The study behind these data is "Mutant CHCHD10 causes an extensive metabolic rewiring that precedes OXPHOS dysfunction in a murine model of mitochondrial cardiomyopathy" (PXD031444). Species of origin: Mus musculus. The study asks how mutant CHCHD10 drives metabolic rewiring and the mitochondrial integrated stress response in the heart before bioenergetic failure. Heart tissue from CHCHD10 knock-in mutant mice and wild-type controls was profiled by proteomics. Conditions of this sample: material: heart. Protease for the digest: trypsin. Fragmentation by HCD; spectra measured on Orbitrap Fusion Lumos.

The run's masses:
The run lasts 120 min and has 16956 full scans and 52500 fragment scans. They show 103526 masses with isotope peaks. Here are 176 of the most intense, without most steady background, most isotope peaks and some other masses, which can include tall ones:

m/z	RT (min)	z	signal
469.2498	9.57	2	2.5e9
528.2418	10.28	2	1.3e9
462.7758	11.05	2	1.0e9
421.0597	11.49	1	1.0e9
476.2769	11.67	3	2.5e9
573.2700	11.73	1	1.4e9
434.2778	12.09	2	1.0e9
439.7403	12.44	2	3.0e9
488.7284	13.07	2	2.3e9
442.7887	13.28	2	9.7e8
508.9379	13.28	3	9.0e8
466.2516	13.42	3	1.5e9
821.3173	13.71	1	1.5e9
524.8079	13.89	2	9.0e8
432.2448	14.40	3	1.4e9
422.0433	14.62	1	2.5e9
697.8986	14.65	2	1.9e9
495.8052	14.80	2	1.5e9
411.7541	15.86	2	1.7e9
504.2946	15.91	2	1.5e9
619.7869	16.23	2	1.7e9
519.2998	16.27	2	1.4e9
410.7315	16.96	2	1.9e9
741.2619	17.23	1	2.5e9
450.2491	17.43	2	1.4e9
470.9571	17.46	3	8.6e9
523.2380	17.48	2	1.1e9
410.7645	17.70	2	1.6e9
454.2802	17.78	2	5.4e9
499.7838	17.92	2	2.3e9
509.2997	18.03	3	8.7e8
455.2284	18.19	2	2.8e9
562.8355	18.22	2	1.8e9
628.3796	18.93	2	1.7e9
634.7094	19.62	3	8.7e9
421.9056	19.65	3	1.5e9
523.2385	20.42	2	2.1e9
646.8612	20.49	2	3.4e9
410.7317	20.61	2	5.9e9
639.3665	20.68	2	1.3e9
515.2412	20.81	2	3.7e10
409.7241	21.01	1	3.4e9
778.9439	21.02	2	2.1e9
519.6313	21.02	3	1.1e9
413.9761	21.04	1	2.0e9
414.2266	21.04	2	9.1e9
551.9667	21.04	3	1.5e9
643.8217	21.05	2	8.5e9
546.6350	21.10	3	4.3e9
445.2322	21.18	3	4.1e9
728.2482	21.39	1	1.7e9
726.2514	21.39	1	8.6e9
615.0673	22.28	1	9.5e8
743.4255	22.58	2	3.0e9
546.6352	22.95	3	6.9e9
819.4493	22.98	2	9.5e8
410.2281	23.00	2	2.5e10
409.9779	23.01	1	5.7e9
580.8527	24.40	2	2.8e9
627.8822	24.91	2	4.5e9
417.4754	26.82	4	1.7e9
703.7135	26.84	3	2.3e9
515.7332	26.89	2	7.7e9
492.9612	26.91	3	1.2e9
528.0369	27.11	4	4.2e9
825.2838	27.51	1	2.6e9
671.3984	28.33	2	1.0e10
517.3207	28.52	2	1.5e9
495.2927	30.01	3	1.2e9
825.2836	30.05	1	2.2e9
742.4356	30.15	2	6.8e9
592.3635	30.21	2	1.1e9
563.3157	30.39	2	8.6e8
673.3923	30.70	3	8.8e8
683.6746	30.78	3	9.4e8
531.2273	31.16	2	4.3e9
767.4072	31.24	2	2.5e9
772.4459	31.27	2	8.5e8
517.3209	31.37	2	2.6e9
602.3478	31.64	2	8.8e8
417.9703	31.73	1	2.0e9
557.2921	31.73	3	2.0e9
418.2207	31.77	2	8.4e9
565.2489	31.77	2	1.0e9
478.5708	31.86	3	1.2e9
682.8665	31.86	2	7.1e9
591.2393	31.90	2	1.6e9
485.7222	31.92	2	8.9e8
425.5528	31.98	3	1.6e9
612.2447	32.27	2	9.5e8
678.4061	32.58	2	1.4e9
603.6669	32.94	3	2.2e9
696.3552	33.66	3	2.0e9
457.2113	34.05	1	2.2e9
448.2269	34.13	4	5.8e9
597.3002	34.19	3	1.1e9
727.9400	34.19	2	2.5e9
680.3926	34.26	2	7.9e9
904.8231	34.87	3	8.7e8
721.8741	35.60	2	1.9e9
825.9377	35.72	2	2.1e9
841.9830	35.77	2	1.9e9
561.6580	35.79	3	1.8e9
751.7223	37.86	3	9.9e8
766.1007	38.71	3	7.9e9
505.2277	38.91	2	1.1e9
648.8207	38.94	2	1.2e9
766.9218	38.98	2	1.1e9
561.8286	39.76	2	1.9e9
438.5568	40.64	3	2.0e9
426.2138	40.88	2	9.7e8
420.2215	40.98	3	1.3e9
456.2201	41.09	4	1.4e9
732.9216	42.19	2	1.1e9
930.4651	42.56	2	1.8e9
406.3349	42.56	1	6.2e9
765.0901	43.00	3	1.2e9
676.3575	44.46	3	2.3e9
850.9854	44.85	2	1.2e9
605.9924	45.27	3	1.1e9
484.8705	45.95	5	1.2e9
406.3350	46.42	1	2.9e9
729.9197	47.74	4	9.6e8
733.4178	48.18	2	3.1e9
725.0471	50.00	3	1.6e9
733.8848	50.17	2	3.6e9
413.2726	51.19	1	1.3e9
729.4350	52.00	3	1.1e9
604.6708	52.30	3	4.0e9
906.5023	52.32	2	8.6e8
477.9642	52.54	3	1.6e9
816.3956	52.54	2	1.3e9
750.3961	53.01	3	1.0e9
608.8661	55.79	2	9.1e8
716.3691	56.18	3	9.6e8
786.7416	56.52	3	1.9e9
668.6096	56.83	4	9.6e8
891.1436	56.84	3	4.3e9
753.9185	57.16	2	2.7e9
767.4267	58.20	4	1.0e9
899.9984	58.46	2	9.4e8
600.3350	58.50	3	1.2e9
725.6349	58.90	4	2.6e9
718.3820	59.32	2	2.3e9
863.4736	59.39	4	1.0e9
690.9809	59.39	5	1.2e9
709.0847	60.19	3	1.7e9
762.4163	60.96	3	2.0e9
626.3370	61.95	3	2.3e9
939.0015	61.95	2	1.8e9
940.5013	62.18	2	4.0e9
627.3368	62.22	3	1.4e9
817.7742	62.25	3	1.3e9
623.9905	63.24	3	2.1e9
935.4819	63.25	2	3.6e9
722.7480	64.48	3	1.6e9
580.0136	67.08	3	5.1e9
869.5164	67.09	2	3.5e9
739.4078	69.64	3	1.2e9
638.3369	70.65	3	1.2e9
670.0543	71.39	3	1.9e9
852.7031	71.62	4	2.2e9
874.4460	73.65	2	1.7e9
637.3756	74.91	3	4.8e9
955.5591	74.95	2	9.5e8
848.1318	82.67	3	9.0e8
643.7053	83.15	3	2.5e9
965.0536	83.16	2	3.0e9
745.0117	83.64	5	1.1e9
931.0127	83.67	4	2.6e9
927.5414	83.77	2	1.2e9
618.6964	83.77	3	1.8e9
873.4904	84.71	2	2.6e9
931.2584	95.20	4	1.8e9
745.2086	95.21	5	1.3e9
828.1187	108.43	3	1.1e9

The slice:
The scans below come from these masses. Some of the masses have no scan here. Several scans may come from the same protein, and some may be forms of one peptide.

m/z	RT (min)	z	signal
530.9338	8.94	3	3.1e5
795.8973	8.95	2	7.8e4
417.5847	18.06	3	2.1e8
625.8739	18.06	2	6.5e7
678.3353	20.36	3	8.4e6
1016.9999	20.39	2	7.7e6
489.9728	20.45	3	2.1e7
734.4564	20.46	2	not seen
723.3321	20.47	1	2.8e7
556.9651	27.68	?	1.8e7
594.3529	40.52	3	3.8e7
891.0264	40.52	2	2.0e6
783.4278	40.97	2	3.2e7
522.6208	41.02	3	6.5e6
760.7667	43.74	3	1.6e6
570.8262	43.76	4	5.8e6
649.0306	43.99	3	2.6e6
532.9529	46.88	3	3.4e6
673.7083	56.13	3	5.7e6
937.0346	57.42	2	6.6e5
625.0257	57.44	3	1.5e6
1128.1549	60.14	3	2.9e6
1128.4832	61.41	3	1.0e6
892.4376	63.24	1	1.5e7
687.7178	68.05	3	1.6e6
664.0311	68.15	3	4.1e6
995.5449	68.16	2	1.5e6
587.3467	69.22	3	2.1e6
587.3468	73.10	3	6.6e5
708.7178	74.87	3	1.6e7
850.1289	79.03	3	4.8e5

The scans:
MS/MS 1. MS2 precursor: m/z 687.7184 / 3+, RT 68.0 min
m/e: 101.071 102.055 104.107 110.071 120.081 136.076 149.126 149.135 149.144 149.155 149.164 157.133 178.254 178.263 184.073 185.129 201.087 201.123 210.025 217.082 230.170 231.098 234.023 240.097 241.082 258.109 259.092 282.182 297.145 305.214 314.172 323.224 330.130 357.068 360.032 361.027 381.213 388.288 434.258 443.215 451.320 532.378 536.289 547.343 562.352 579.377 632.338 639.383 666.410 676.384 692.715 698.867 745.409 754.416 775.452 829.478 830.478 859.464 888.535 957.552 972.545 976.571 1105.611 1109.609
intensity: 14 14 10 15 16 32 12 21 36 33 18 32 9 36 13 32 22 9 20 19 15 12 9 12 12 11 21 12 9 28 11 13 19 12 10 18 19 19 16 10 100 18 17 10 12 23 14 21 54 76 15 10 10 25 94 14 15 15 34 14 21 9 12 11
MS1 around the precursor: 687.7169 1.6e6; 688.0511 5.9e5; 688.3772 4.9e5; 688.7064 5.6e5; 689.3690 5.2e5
Peptide: (tmtpro)-ELEVLSEQYSQK(tmtpro)
Reliability: 0.99
Also possible: n/a
Fragment assignments:
101.07 Imm-Q
102.06 Imm-E
136.08 Imm-Y
305.21 intact tag
434.26 b_1
451.32 y_1
547.34 b_2
562.35 y_2-NH3
579.38 y_2
666.41 y_3
676.38 b_3
775.45 b_4
829.48 y_4
830.48 y_4 M+1
888.54 b_5
957.55 b_6-H2O

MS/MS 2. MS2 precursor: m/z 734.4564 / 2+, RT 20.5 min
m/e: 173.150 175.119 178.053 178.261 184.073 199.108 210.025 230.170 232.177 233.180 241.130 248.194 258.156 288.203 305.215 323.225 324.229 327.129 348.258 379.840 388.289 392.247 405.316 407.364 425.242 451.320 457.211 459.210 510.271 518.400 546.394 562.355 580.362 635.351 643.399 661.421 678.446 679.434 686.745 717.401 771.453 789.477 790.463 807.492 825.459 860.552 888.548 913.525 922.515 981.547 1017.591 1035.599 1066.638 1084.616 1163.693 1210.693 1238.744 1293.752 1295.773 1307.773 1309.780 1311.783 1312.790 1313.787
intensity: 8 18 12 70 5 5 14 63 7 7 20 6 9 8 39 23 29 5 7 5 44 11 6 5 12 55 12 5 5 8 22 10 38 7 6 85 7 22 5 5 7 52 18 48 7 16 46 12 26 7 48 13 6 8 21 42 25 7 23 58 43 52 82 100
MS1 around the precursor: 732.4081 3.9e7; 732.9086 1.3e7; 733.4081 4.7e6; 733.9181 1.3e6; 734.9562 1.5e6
Peptide: K(tmtpro)LDQVEK(tmtpro)
Reliability: 0.65
Also possible: (tmtpro)-KLDQVEK(tmtpro) - 0.25
Positional isomers that this scan does not fully resolve.
Fragment assignments, assuming the first:
305.22 intact tag
405.32 a_1
451.32 y_1
518.40 a_2
546.39 b_2
562.36 y_2-H2O
580.36 y_2
661.42 b_3
679.43 y_3
789.48 b_4
790.46 y_4-NH3
807.49 y_4
860.55 a_5
888.55 b_5
922.52 y_5
1017.59 b_6
1035.60 y_6

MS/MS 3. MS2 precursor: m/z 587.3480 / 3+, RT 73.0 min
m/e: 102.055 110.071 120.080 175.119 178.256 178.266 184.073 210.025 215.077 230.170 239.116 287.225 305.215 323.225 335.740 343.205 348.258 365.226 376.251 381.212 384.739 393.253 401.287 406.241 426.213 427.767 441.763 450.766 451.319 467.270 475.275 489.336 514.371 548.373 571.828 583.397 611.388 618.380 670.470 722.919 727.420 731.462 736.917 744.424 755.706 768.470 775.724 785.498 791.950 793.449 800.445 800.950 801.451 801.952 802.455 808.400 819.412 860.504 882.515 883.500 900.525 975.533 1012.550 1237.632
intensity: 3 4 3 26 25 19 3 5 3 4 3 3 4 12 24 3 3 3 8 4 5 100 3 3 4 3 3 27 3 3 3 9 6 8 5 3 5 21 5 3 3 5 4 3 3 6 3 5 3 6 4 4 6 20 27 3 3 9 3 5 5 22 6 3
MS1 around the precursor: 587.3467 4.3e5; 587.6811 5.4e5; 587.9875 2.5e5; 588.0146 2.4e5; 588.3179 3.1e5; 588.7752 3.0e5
Peptide: (tmtpro)-ALELEN(deam)DRLLLR
Reliability: 0.99
Also possible: n/a
Fragment assignments:
102.06 Imm-E
175.12 y_1
305.22 intact tag
335.74 y_5^2
348.26 a_1
376.25 b_1
384.74 y_6-NH3^2
393.25 y_6^2
401.29 y_3
441.76 y_7-H2O^2
450.77 y_7^2
489.34 b_2
514.37 y_4
571.83 y_9^2
618.38 b_3
670.47 y_5
731.46 b_4
736.92 b_10^2
768.47 y_6-NH3
785.50 y_6
860.50 b_5
882.52 y_7-H2O
883.50 y_7-NH3
900.53 y_7
975.53 b_6
1012.55 y_8-NH3

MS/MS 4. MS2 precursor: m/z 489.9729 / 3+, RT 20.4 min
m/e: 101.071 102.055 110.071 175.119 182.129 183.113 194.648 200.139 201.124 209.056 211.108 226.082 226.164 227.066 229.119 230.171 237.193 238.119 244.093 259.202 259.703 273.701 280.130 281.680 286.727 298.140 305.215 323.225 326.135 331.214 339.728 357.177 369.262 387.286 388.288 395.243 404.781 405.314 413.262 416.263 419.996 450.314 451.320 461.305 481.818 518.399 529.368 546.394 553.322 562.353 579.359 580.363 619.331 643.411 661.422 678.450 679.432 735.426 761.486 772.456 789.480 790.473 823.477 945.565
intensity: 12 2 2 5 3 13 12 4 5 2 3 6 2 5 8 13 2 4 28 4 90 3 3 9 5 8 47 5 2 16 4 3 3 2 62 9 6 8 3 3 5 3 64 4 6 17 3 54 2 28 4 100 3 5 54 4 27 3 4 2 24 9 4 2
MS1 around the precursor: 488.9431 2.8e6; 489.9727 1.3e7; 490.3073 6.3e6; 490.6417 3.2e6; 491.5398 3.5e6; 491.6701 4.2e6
Peptide: K(tmtpro)LDQVEK(tmtpro)
Reliability: 0.50
Also possible: (tmtpro)-KLDQVEK(tmtpro) - 0.05
Positional isomers that this scan does not fully resolve.
Fragment assignments, assuming the first:
101.07 Imm-Q
102.06 Imm-E
201.12 int(LD-CO)
226.16 y_1^2
229.12 int(LD)
244.09 int(DQ)
273.70 b_2^2
281.68 y_2-H2O^2
305.22 intact tag
331.21 b_3^2
357.18 int(LDQ)
395.24 b_4^2
405.31 a_1
451.32 y_1
518.40 a_2
529.37 b_2-NH3
546.39 b_2
562.35 y_2-H2O
580.36 y_2
643.41 b_3-H2O
661.42 b_3
679.43 y_3
761.49 a_4
772.46 b_4-NH3
789.48 b_4

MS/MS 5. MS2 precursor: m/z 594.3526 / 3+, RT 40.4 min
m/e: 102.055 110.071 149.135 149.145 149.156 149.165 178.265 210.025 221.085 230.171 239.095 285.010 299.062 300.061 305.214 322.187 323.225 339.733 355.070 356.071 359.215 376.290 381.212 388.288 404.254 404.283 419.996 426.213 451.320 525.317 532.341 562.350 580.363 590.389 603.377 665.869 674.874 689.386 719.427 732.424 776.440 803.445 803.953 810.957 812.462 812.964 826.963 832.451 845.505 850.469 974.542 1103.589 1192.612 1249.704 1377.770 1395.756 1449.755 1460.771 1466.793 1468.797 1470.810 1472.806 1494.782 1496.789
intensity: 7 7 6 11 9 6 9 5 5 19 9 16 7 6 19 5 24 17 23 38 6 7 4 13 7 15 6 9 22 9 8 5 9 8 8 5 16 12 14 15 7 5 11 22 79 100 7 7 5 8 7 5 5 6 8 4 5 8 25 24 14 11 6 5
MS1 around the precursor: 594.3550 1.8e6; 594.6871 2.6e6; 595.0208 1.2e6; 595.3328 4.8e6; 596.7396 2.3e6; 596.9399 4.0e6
Peptide: (tmtpro)-VQAELEEARK(tmtpro)
Reliability: 0.99
Also possible: n/a
Fragment assignments:
102.06 Imm-E
305.21 intact tag
339.73 y_3^2
376.29 a_1
404.25 y_4^2
404.28 b_1
451.32 y_1
525.32 y_6^2
532.34 b_2
590.39 y_2-NH3
603.38 b_3
665.87 b_9^2
689.39 y_9^2
732.42 b_4
845.51 b_5
974.54 b_6
1103.59 b_7
1249.70 y_8
1377.77 y_9

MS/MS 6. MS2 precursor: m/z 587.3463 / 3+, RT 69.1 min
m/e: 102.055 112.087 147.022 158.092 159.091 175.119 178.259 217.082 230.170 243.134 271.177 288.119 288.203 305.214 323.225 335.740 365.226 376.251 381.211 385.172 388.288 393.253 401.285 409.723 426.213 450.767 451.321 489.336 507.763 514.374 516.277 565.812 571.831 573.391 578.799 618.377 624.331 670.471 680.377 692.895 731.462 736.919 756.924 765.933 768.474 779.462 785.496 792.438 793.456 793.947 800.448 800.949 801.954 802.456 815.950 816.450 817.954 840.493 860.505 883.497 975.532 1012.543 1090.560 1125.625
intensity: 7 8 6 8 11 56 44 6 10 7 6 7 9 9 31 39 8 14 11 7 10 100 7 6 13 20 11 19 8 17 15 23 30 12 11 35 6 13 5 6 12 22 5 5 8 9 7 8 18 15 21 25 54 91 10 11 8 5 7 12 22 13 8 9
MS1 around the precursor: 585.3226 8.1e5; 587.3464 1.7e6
Same precursor as scan 3, but 4 min earlier. Recurring here: scan 3's y_3, y_4, y_5, y_5^2, y_6, y_6^2, y_7^2 and y_9^2.
Peptide: (tmtpro)-ALELEN(deam)DRLLLR
Reliability: 0.99
Also possible: n/a
Fragment assignments:
102.06 Imm-E
112.09 Imm-R-NH3
158.09 y_1-NH3
175.12 y_1
243.13 int(LE)
271.18 y_2-NH3
288.20 y_2
305.21 intact tag
335.74 y_5^2
376.25 b_1
393.25 y_6^2
401.29 y_3
450.77 y_7^2
489.34 b_2
514.37 y_4
571.83 y_9^2
618.38 b_3
670.47 y_5
680.38 b_9^2
692.90 y_11^2
731.46 b_4
736.92 b_10^2
768.47 y_6-NH3
785.50 y_6
793.46 b_11^2
860.51 b_5
883.50 y_7-NH3
975.53 b_6
1012.54 y_8-NH3
1090.56 b_7
1125.63 y_9-NH3

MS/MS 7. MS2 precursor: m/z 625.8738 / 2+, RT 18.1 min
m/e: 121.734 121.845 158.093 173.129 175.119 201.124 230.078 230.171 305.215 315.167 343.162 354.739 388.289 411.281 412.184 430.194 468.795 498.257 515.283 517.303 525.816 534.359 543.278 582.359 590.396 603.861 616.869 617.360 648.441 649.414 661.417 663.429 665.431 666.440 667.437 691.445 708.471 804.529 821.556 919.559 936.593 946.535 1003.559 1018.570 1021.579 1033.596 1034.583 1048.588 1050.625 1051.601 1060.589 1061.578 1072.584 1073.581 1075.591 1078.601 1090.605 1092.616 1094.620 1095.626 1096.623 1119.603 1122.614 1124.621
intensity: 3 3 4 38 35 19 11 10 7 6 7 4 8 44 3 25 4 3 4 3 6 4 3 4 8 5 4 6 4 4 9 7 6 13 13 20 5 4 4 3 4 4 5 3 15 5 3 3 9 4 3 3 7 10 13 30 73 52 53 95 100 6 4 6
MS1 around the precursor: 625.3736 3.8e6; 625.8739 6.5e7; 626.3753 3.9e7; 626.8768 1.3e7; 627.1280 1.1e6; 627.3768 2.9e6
Peptide: SLNDITK(tmtpro)R
Reliability: 0.99
Also possible: n/a
Fragment assignments:
158.09 y_1-NH3
173.13 a_2
175.12 y_1
201.12 b_2
305.22 intact tag
315.17 b_3
343.16 int(LND)
411.28 y_4^2
412.18 b_4-H2O
430.19 b_4
468.80 y_5^2
515.28 a_5
517.30 y_6-NH3^2
525.82 y_6^2
543.28 b_5
582.36 y_7^2
590.40 y_2-NH3
616.87 prec-H2O^2
617.36 prec-NH3^2
691.45 y_3-NH3
708.47 y_3
804.53 y_4-NH3
821.56 y_4
919.56 y_5-NH3
1033.60 y_6-NH3
1050.63 y_6

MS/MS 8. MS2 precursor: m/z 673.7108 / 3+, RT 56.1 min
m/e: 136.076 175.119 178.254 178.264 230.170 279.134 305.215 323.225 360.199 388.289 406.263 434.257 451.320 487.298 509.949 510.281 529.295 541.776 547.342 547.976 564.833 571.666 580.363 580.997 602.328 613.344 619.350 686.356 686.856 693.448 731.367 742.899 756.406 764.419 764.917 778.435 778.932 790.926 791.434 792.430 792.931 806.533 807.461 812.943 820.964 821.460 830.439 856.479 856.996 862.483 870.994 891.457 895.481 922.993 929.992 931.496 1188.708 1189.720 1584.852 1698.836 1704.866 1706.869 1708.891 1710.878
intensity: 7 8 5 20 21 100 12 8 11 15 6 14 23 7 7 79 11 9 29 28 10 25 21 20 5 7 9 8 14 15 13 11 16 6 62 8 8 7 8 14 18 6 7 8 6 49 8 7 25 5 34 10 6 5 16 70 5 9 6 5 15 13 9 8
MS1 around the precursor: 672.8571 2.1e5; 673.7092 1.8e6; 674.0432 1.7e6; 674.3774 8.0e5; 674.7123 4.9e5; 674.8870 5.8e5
Peptide: no peptide assigned

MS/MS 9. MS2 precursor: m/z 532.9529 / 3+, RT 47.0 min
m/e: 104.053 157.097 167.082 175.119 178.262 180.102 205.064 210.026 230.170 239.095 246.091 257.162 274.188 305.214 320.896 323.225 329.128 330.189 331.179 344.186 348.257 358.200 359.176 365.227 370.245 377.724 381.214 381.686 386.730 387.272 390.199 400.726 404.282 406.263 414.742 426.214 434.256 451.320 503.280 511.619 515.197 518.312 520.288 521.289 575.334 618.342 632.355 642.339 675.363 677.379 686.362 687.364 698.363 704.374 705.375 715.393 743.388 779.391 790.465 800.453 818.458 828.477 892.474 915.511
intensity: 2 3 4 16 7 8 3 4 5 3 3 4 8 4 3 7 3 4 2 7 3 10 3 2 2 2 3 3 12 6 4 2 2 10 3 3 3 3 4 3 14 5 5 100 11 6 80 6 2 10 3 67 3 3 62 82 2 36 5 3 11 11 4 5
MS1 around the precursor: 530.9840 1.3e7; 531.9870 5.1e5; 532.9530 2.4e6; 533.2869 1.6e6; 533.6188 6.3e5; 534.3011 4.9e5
Peptide: (tmtpro)-TDPSIM(ox)GGMIVR
Reliability: 0.99
Also possible: n/a
Fragment assignments:
104.05 Imm-M
175.12 y_1
205.06 int(M(ox)G)
246.09 int(GGM)
257.16 y_2-NH3
274.19 y_2
305.21 intact tag
358.20 y_7-CH4SO^2
359.18 int(GGMI)
370.25 y_3-NH3
381.69 y_7-NH3^2
387.27 y_3
390.20 y_7^2
406.26 b_1
503.28 b_2-H2O
511.62 prec-CH4SO^3
518.31 y_4
521.29 b_2
575.33 y_5
618.34 b_3
632.36 y_6
677.38 a_4
687.36 b_4-H2O
705.38 b_4
715.39 y_7-CH4SO
779.39 y_7
790.47 a_5
800.45 b_5-H2O
818.46 b_5
828.48 y_8-CH4SO
892.47 y_8
915.51 y_9-CH4SO

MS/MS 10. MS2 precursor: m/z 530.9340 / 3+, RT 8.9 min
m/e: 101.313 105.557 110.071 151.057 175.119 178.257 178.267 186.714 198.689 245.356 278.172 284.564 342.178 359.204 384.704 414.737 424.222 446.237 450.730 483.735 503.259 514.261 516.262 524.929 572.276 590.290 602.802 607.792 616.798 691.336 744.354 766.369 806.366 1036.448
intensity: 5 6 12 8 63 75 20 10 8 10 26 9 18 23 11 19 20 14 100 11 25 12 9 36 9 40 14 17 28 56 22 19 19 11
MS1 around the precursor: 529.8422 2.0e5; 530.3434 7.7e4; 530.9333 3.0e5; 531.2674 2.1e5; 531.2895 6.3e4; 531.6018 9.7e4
Peptide: RRLETEDTSGSPSR
Reliability: 0.99
Also possible: n/a
Fragment assignments:
175.12 y_1
278.17 b_4^2
342.18 y_3-NH3
359.20 y_3
384.70 b_6-NH3^2
446.24 y_4
450.73 b_7^2
503.26 y_5
524.93 prec-H2O^3
572.28 y_6-H2O
590.29 y_6
607.79 b_11-H2O^2
616.80 b_11^2
691.34 y_7
806.37 y_8
1036.45 y_10

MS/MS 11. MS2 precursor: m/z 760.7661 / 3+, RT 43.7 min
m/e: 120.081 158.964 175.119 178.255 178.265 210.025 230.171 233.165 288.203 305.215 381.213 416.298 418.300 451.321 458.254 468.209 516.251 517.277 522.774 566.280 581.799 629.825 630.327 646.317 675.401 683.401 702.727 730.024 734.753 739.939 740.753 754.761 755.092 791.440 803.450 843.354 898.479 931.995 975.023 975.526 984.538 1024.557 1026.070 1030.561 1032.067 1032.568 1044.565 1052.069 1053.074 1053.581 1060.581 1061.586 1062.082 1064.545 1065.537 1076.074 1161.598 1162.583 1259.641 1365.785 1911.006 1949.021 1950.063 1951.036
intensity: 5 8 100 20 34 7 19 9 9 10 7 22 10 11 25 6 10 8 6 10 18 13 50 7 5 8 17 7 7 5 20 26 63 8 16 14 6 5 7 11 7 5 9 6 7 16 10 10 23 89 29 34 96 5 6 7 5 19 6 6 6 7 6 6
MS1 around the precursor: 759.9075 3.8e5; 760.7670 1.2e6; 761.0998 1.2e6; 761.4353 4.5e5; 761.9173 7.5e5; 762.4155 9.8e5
Peptide: (tmtpro)-LQEK(tmtpro)EELRELNDR
Reliability: 0.99
Also possible: n/a
Fragment assignments:
175.12 y_1
305.22 intact tag
418.30 b_1
458.25 y_7^2
517.28 y_4
522.77 y_8^2
646.32 y_5
675.40 b_3
683.40 b_6^2
739.94 b_7^2
754.76 prec-H2O^3
755.09 prec-NH3^3
803.45 y_10^2
898.48 y_7-NH3
932.00 y_12^2
1053.58 b_12^2
1365.79 b_6

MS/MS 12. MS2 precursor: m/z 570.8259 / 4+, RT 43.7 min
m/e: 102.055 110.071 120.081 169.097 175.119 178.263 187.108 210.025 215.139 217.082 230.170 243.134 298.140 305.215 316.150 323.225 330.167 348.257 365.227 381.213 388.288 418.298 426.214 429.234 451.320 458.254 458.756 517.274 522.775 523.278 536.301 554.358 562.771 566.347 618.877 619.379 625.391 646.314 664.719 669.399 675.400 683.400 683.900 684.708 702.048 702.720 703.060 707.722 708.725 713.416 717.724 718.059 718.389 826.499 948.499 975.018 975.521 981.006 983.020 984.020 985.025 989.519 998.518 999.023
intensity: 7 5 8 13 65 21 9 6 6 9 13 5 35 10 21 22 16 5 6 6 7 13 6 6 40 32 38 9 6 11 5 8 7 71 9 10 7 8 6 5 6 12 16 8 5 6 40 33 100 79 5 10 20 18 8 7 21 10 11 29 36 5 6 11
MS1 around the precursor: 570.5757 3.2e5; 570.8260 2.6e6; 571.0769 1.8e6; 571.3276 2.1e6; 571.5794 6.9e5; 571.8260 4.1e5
Same neutral mass as scan 11, at another charge and at about the same time. Shared peaks include that scan's b_1, b_3, b_6^2, y_1, y_4, y_5, y_7^2 and y_8^2.
Peptide: (tmtpro)-LQEK(tmtpro)EELRELNDR
Reliability: 0.99
Also possible: n/a
Fragment assignments:
102.06 Imm-E
175.12 y_1
305.22 intact tag
418.30 b_1
458.25 y_7^2
517.27 y_4
522.78 y_8^2
554.36 b_4^2
618.88 b_5^2
619.38 b_5^2 M+1
646.31 y_5
675.40 b_3
683.40 b_6^2
683.90 b_6^2 M+1

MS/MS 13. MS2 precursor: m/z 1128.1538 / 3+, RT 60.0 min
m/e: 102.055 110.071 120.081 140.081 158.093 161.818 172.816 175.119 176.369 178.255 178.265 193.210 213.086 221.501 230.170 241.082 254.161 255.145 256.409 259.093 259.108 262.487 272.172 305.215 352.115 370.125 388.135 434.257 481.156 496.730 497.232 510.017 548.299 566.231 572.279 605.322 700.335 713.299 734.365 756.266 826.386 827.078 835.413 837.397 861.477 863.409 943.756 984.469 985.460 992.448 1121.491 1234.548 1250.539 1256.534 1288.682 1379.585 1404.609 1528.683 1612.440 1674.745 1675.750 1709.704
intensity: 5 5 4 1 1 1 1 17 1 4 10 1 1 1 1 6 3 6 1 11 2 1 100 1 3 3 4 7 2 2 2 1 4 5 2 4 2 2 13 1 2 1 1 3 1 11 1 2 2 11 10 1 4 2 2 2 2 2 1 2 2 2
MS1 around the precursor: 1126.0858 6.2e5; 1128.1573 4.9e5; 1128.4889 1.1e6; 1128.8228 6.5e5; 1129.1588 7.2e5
Peptide: (tmtpro)-ENGEEEEEEEAEFGEEDLFHQQGDPR
Reliability: 0.99
Also possible: n/a
Fragment assignments:
102.06 Imm-E
110.07 Imm-H
120.08 Imm-F
158.09 y_1-NH3
175.12 y_1
213.09 int(DP)
241.08 int(EE-H2O)
254.16 y_2-H2O
255.15 y_2-NH3
259.09 int(EE)
272.17 y_2
305.22 intact tag
370.13 int(EEE-H2O)
388.14 int(EEE)
434.26 b_1
548.30 b_2
572.28 y_5
605.32 b_3
700.34 y_6
734.37 b_4
835.41 a_5
837.40 y_7
863.41 b_5
984.47 y_8
992.45 b_6
1121.49 b_7
1250.54 b_8
1379.59 b_9
1674.75 y_14
1675.75 y_14 M+1

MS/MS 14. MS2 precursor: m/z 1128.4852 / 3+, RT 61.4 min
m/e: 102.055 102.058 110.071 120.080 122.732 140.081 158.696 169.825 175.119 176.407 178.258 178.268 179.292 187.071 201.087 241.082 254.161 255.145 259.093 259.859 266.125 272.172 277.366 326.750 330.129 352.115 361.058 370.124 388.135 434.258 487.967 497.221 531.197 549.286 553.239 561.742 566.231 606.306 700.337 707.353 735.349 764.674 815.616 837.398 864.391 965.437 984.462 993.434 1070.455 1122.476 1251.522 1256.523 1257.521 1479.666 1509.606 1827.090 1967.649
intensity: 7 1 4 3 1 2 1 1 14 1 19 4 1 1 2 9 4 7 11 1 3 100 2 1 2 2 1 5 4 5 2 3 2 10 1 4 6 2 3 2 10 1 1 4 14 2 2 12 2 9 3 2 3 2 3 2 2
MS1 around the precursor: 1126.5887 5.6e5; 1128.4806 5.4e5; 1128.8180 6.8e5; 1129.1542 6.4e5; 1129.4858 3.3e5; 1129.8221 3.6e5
Relative to scan 13, this peptide measures about 0.99 Da heavier. Recurring here: that scan's b_1, y_1, y_2, y_6, y_7 and y_8. Moved by the same mass: scan 13's b_2 to 549.29, b_3 to 606.31, b_4 to 735.35, b_5 to 864.39, b_6 to 993.43.
Peptide: (tmtpro)-EN(deam)GEEEEEEEAEFGEEDLFHQQGDPR
Reliability: 0.99
Also possible: n/a
Fragment assignments:
102.06 Imm-E
110.07 Imm-H
120.08 Imm-F
175.12 y_1
187.07 int(GE)
201.09 int(EA)
241.08 int(EE-H2O)
254.16 y_2-H2O
255.15 y_2-NH3
259.09 int(EE)
266.13 int(HQ)
272.17 y_2
330.13 int(EEA)
370.12 int(EEE-H2O)
388.14 int(EEE)
434.26 b_1
549.29 b_2
606.31 b_3
700.34 y_6
707.35 a_4
735.35 b_4
837.40 y_7
864.39 b_5
965.44 a_6
984.46 y_8
993.43 b_6
1122.48 b_7
1251.52 b_8
1509.61 b_10

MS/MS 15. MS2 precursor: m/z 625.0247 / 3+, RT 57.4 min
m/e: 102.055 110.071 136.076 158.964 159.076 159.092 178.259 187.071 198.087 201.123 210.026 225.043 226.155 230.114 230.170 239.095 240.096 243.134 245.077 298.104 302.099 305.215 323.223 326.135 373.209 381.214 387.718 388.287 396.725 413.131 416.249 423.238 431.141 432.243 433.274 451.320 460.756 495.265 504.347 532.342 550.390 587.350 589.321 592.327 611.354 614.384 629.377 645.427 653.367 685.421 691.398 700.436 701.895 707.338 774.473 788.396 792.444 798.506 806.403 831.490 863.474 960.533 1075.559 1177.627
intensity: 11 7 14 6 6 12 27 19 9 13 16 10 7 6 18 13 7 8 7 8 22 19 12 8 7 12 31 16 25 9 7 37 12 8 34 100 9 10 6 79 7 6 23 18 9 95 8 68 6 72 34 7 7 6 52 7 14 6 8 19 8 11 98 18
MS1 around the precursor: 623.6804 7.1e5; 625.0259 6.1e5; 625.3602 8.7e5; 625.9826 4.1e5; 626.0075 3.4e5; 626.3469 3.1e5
Peptide: (tmtpro)-QVLEGEDIAYK(tmtpro)
Reliability: 0.99
Also possible: n/a
Fragment assignments:
102.06 Imm-E
136.08 Imm-Y
159.08 int(EG-CO)
187.07 int(EG)
243.13 int(LE)
245.08 int(ED)
302.10 int(GED)
305.22 intact tag
431.14 int(EGED)
433.27 b_1
451.32 y_1
504.35 a_2
532.34 b_2
614.38 y_2
645.43 b_3
685.42 y_3
774.47 b_4
798.51 y_4
831.49 b_5
960.53 b_6
1075.56 b_7

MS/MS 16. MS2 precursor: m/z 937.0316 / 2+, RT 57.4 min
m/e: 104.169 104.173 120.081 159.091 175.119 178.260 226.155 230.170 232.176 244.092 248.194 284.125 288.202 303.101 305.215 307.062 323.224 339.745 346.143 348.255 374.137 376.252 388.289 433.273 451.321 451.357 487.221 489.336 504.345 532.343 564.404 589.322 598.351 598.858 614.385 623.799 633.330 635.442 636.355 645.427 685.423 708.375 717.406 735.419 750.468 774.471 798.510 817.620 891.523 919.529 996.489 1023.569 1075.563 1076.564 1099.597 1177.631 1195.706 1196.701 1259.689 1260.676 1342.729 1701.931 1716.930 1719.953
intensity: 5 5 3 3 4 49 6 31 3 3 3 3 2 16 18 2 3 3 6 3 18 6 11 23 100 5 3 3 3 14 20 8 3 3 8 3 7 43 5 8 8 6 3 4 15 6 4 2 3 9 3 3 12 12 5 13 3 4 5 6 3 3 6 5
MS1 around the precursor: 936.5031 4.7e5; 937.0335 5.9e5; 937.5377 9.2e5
Same neutral mass as scan 15, at another charge and at about the same time. The peaks in common include that scan's b_2, b_3, b_4, b_7, y_1, y_2, y_3 and y_4.
Peptide: (tmtpro)-QVLEGEDIAYK(tmtpro)
Reliability: 0.99
Also possible: n/a
Fragment assignments:
305.22 intact tag
433.27 b_1
451.32 y_1
504.35 a_2
532.34 b_2
614.39 y_2
645.43 b_3
685.42 y_3
774.47 b_4
798.51 y_4
1075.56 b_7
1076.56 b_7 M+1
1099.60 y_7
1259.69 b_9

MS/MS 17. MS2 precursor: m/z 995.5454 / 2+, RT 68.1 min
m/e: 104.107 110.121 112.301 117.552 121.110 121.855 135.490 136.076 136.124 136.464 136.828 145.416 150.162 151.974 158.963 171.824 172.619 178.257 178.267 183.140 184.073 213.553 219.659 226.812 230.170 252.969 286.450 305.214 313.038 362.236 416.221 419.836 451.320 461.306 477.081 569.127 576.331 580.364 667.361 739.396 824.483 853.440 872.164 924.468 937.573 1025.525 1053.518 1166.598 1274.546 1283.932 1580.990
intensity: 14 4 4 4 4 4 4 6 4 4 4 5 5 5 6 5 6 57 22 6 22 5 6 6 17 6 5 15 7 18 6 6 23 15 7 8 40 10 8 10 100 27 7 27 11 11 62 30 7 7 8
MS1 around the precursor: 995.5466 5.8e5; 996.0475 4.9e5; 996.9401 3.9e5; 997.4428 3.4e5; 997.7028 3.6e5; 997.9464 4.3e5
Peptide: (tmtpro)-GVDYNAEIPFEK(tmtpro)
Reliability: 0.99
Also possible: n/a
Fragment assignments:
136.08 Imm-Y
305.21 intact tag
362.24 b_1
451.32 y_1
461.31 b_2
576.33 b_3
580.36 y_2
739.40 b_4
824.48 y_4
853.44 b_5
924.47 b_6
937.57 y_5
1025.53 a_7
1053.52 b_7
1166.60 b_8

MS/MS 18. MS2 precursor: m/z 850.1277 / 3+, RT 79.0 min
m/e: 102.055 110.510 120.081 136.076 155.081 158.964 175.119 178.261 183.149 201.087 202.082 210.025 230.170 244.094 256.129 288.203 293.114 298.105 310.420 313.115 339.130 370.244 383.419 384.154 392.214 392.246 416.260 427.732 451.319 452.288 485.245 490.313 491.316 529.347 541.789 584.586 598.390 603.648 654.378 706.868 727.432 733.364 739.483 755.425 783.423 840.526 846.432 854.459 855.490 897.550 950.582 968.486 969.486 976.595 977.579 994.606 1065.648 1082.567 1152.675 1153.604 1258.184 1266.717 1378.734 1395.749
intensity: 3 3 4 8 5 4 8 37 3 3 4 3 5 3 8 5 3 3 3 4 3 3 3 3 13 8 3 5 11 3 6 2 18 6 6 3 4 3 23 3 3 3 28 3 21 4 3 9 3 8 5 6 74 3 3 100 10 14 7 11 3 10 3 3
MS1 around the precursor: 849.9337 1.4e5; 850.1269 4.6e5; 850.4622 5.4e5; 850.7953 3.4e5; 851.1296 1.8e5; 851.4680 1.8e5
Peptide: (tmtpro)-SVYEADLAENSAPGTPILQLR
Reliability: 0.99
Also possible: n/a
Fragment assignments:
102.06 Imm-E
136.08 Imm-Y
155.08 int(PG)
175.12 y_1
201.09 int(EA)
202.08 int(NS)
244.09 int(EN)
256.13 int(SAP)
288.20 y_2
293.11 int(YE)
370.24 y_6^2
392.25 b_1
416.26 y_3
452.29 int(PILQ)
491.32 b_2
529.35 y_4
654.38 b_3
739.48 y_6
755.43 a_4
783.42 b_4
840.53 y_7
854.46 b_5
897.55 y_8
969.49 b_6
976.60 y_9-H2O
977.58 y_9-NH3
994.61 y_9
1065.65 y_10
1082.57 b_7
1152.68 y_11
1153.60 b_8
1266.72 y_12
1378.73 y_13-NH3
1395.75 y_13

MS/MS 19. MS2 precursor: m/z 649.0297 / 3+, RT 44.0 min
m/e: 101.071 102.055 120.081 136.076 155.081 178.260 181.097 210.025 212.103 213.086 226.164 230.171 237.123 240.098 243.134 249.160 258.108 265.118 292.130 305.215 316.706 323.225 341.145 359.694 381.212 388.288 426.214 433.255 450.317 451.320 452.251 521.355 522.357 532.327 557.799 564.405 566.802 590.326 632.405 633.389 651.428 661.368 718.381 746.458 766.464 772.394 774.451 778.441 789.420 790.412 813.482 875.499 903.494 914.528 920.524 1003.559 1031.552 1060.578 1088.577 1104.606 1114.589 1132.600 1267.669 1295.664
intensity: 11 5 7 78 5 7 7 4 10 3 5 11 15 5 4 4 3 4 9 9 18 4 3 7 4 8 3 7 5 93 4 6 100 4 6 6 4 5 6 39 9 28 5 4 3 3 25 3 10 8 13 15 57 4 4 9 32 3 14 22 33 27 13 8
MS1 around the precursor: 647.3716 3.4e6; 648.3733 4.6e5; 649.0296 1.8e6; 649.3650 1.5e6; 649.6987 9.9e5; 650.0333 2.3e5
Peptide: LYRVELEQTYQAK(tmtpro)
Reliability: 0.99
Also possible: n/a
Fragment assignments:
101.07 Imm-Q
102.06 Imm-E
136.08 Imm-Y
226.16 y_1^2
237.12 int(TY-CO)
240.10 int(EQ-H2O)
243.13 int(EL)
249.16 a_2
258.11 int(EQ)
265.12 int(TY)
292.13 int(YQ)
305.22 intact tag
433.26 b_3
451.32 y_1
452.25 b_7^2
522.36 y_2
532.33 b_4
557.80 b_9-H2O^2
566.80 b_9^2
632.41 y_3-H2O
633.39 y_3-NH3
661.37 b_5
746.46 a_6
774.45 b_6
813.48 y_4
875.50 a_7
903.49 b_7
914.53 y_5
1003.56 a_8
1031.55 b_8
1104.61 a_9
1114.59 b_9-H2O
1132.60 b_9
1267.67 a_10
1295.66 b_10

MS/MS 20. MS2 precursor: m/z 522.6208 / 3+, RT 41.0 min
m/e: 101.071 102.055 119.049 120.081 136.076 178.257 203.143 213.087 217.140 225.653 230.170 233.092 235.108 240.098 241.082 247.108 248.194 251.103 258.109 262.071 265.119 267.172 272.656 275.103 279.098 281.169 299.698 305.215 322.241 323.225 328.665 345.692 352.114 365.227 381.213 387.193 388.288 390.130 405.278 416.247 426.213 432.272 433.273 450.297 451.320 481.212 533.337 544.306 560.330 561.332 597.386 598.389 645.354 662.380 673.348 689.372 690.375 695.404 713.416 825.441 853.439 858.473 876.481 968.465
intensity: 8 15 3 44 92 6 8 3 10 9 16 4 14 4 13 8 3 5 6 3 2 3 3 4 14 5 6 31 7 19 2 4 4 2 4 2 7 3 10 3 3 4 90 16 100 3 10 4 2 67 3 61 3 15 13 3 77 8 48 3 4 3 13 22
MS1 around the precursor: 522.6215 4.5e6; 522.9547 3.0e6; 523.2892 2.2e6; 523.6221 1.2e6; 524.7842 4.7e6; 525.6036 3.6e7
Peptide: (tmtpro)-QQEYDFK(tmtpro)
Reliability: 0.99
Also possible: n/a
Fragment assignments:
101.07 Imm-Q
102.06 Imm-E
120.08 Imm-F
136.08 Imm-Y
240.10 int(QE-H2O)
251.10 int(YD-CO)
258.11 int(QE)
279.10 int(YD)
299.70 y_2^2
305.22 intact tag
405.28 a_1
433.27 b_1
451.32 y_1
533.34 a_2
544.31 b_2-NH3
561.33 b_2
598.39 y_2
662.38 a_3
673.35 b_3-NH3
690.38 b_3
695.40 y_3-H2O
713.42 y_3
825.44 a_4
853.44 b_4
858.47 y_4-H2O
876.48 y_4
968.47 b_5

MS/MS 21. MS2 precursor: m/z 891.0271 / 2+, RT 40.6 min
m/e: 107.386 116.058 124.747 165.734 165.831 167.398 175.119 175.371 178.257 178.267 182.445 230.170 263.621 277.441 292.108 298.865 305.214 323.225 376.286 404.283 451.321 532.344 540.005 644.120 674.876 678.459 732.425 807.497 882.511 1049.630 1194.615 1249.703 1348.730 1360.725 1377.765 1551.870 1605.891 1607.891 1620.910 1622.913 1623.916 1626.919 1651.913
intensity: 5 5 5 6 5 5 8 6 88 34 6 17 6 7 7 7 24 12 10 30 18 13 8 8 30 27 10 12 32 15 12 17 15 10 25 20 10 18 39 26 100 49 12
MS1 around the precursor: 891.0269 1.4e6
Same neutral mass as scan 5, in a different charge state and at about the same time. Shared peaks include scan 5's b_1, b_2, b_4, y_1, y_8 and y_9.
Peptide: (tmtpro)-VQAELEEARK(tmtpro)
Reliability: 0.99
Also possible: n/a
Fragment assignments:
305.21 intact tag
376.29 a_1
404.28 b_1
451.32 y_1
532.34 b_2
678.46 y_3
732.43 b_4
807.50 y_4
882.51 prec-NH3^2
1049.63 y_6
1249.70 y_8
1377.77 y_9

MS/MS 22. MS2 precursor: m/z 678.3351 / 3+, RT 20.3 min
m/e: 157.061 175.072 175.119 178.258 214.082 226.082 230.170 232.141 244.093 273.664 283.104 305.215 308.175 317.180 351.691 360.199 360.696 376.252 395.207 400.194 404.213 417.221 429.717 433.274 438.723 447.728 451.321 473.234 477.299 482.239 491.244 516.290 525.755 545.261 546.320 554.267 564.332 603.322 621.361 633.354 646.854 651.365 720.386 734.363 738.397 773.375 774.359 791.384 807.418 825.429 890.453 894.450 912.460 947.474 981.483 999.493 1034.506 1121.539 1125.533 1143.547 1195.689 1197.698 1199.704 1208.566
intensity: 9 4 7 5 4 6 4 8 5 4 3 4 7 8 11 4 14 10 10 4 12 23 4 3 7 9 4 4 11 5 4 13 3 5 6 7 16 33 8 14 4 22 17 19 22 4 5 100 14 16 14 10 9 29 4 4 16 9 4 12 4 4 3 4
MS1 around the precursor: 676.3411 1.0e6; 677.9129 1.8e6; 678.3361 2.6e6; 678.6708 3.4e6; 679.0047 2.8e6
Peptide: (tmtpro)-ATSSSSSSSGVGMSVGQGR
Reliability: 0.99
Also possible: n/a
Fragment assignments:
157.06 int(SS-H2O)
175.07 int(SS)
175.12 y_1
232.14 y_2
305.22 intact tag
360.20 y_3
376.25 b_1
400.19 y_4-NH3
417.22 y_4
477.30 b_2
516.29 y_5
546.32 b_3-H2O
564.33 b_3
603.32 y_6
633.35 b_4-H2O
651.37 b_4
720.39 b_5-H2O
734.36 y_7
738.40 b_5
773.38 y_8-H2O
774.36 y_8-NH3
791.38 y_8
807.42 b_6-H2O
825.43 b_6
890.45 y_9
894.45 b_7-H2O
912.46 b_7
947.47 y_10
981.48 b_8-H2O
999.49 b_8
1034.51 y_11
1121.54 y_12
1125.53 b_10-H2O
1143.55 b_10
1208.57 y_13

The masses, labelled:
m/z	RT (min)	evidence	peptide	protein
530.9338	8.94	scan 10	RRLETEDTSGSPSR	Lmnb2
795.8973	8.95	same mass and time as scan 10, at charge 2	RRLETEDTSGSPSR	Lmnb2
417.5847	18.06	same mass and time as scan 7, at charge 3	SLNDITK(tmtpro)R	Atp5po
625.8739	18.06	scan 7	SLNDITK(tmtpro)R	Atp5po
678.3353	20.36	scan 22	(tmtpro)-ATSSSSSSSGVGMSVGQGR	Lmnb2
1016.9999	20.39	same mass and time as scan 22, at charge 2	(tmtpro)-ATSSSSSSSGVGMSVGQGR	Lmnb2
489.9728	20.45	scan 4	K(tmtpro)LDQVEK(tmtpro) (uncertain)	Atp5po, if the peptide is right
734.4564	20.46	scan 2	K(tmtpro)LDQVEK(tmtpro) (site uncertain)	Atp5po
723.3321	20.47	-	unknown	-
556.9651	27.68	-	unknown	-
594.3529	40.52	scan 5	(tmtpro)-VQAELEEARK(tmtpro)	Lmnb2
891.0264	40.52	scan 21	(tmtpro)-VQAELEEARK(tmtpro)	Lmnb2
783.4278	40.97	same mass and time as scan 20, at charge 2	(tmtpro)-QQEYDFK(tmtpro)	Lmnb2
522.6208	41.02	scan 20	(tmtpro)-QQEYDFK(tmtpro)	Lmnb2
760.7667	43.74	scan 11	(tmtpro)-LQEK(tmtpro)EELRELNDR	Lmnb2 (or a close relative)
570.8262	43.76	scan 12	(tmtpro)-LQEK(tmtpro)EELRELNDR	Lmnb2 (or a close relative)
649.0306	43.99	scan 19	LYRVELEQTYQAK(tmtpro)	Lmnb2
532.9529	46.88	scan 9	(tmtpro)-TDPSIM(ox)GGMIVR	Atp5po
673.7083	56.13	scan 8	unknown	-
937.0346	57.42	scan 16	(tmtpro)-QVLEGEDIAYK(tmtpro)	Lmnb2
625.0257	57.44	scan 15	(tmtpro)-QVLEGEDIAYK(tmtpro)	Lmnb2
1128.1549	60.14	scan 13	(tmtpro)-ENGEEEEEEEAEFGEEDLFHQQGDPR	Lmnb2
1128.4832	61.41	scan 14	(tmtpro)-EN(deam)GEEEEEEEAEFGEEDLFHQQGDPR	Lmnb2
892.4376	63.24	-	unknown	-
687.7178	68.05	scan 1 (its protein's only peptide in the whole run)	(tmtpro)-ELEVLSEQYSQK(tmtpro)	Mprip (rests on one peptide)
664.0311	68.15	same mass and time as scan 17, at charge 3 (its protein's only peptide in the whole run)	(tmtpro)-GVDYNAEIPFEK(tmtpro)	Cdc5l (rests on one peptide)
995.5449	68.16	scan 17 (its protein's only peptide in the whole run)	(tmtpro)-GVDYNAEIPFEK(tmtpro)	Cdc5l (rests on one peptide)
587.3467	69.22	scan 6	(tmtpro)-ALELEN(deam)DRLLLR	Lmnb2
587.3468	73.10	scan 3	(tmtpro)-ALELEN(deam)DRLLLR	Lmnb2
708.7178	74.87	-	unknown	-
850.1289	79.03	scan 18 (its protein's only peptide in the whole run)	(tmtpro)-SVYEADLAENSAPGTPILQLR	Pcdh7 (rests on one peptide)

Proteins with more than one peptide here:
- Scans 2, 7 and 9: 3 peptides of ATP synthase peripheral stalk subunit OSCP, mitochondrial (Atp5po, Q9DB20). These scans cover residues 54-60, 91-98 and 177-188 of its 213 residues. Scan 4 may belong here too.
- Scans 3, 5, 6, 10, 11, 12, 13, 14, 15, 16, 19, 20, 21 and 22: 9 peptides of Lamin-B2 (Lmnb2, P21619). These scans cover residues 22-34, 44-55, 102-111, 227-233, 251-263, 395-413, 417-430, 482-492 and 562-587 of its 596 residues. 1 of the peptides could also come from a close relative.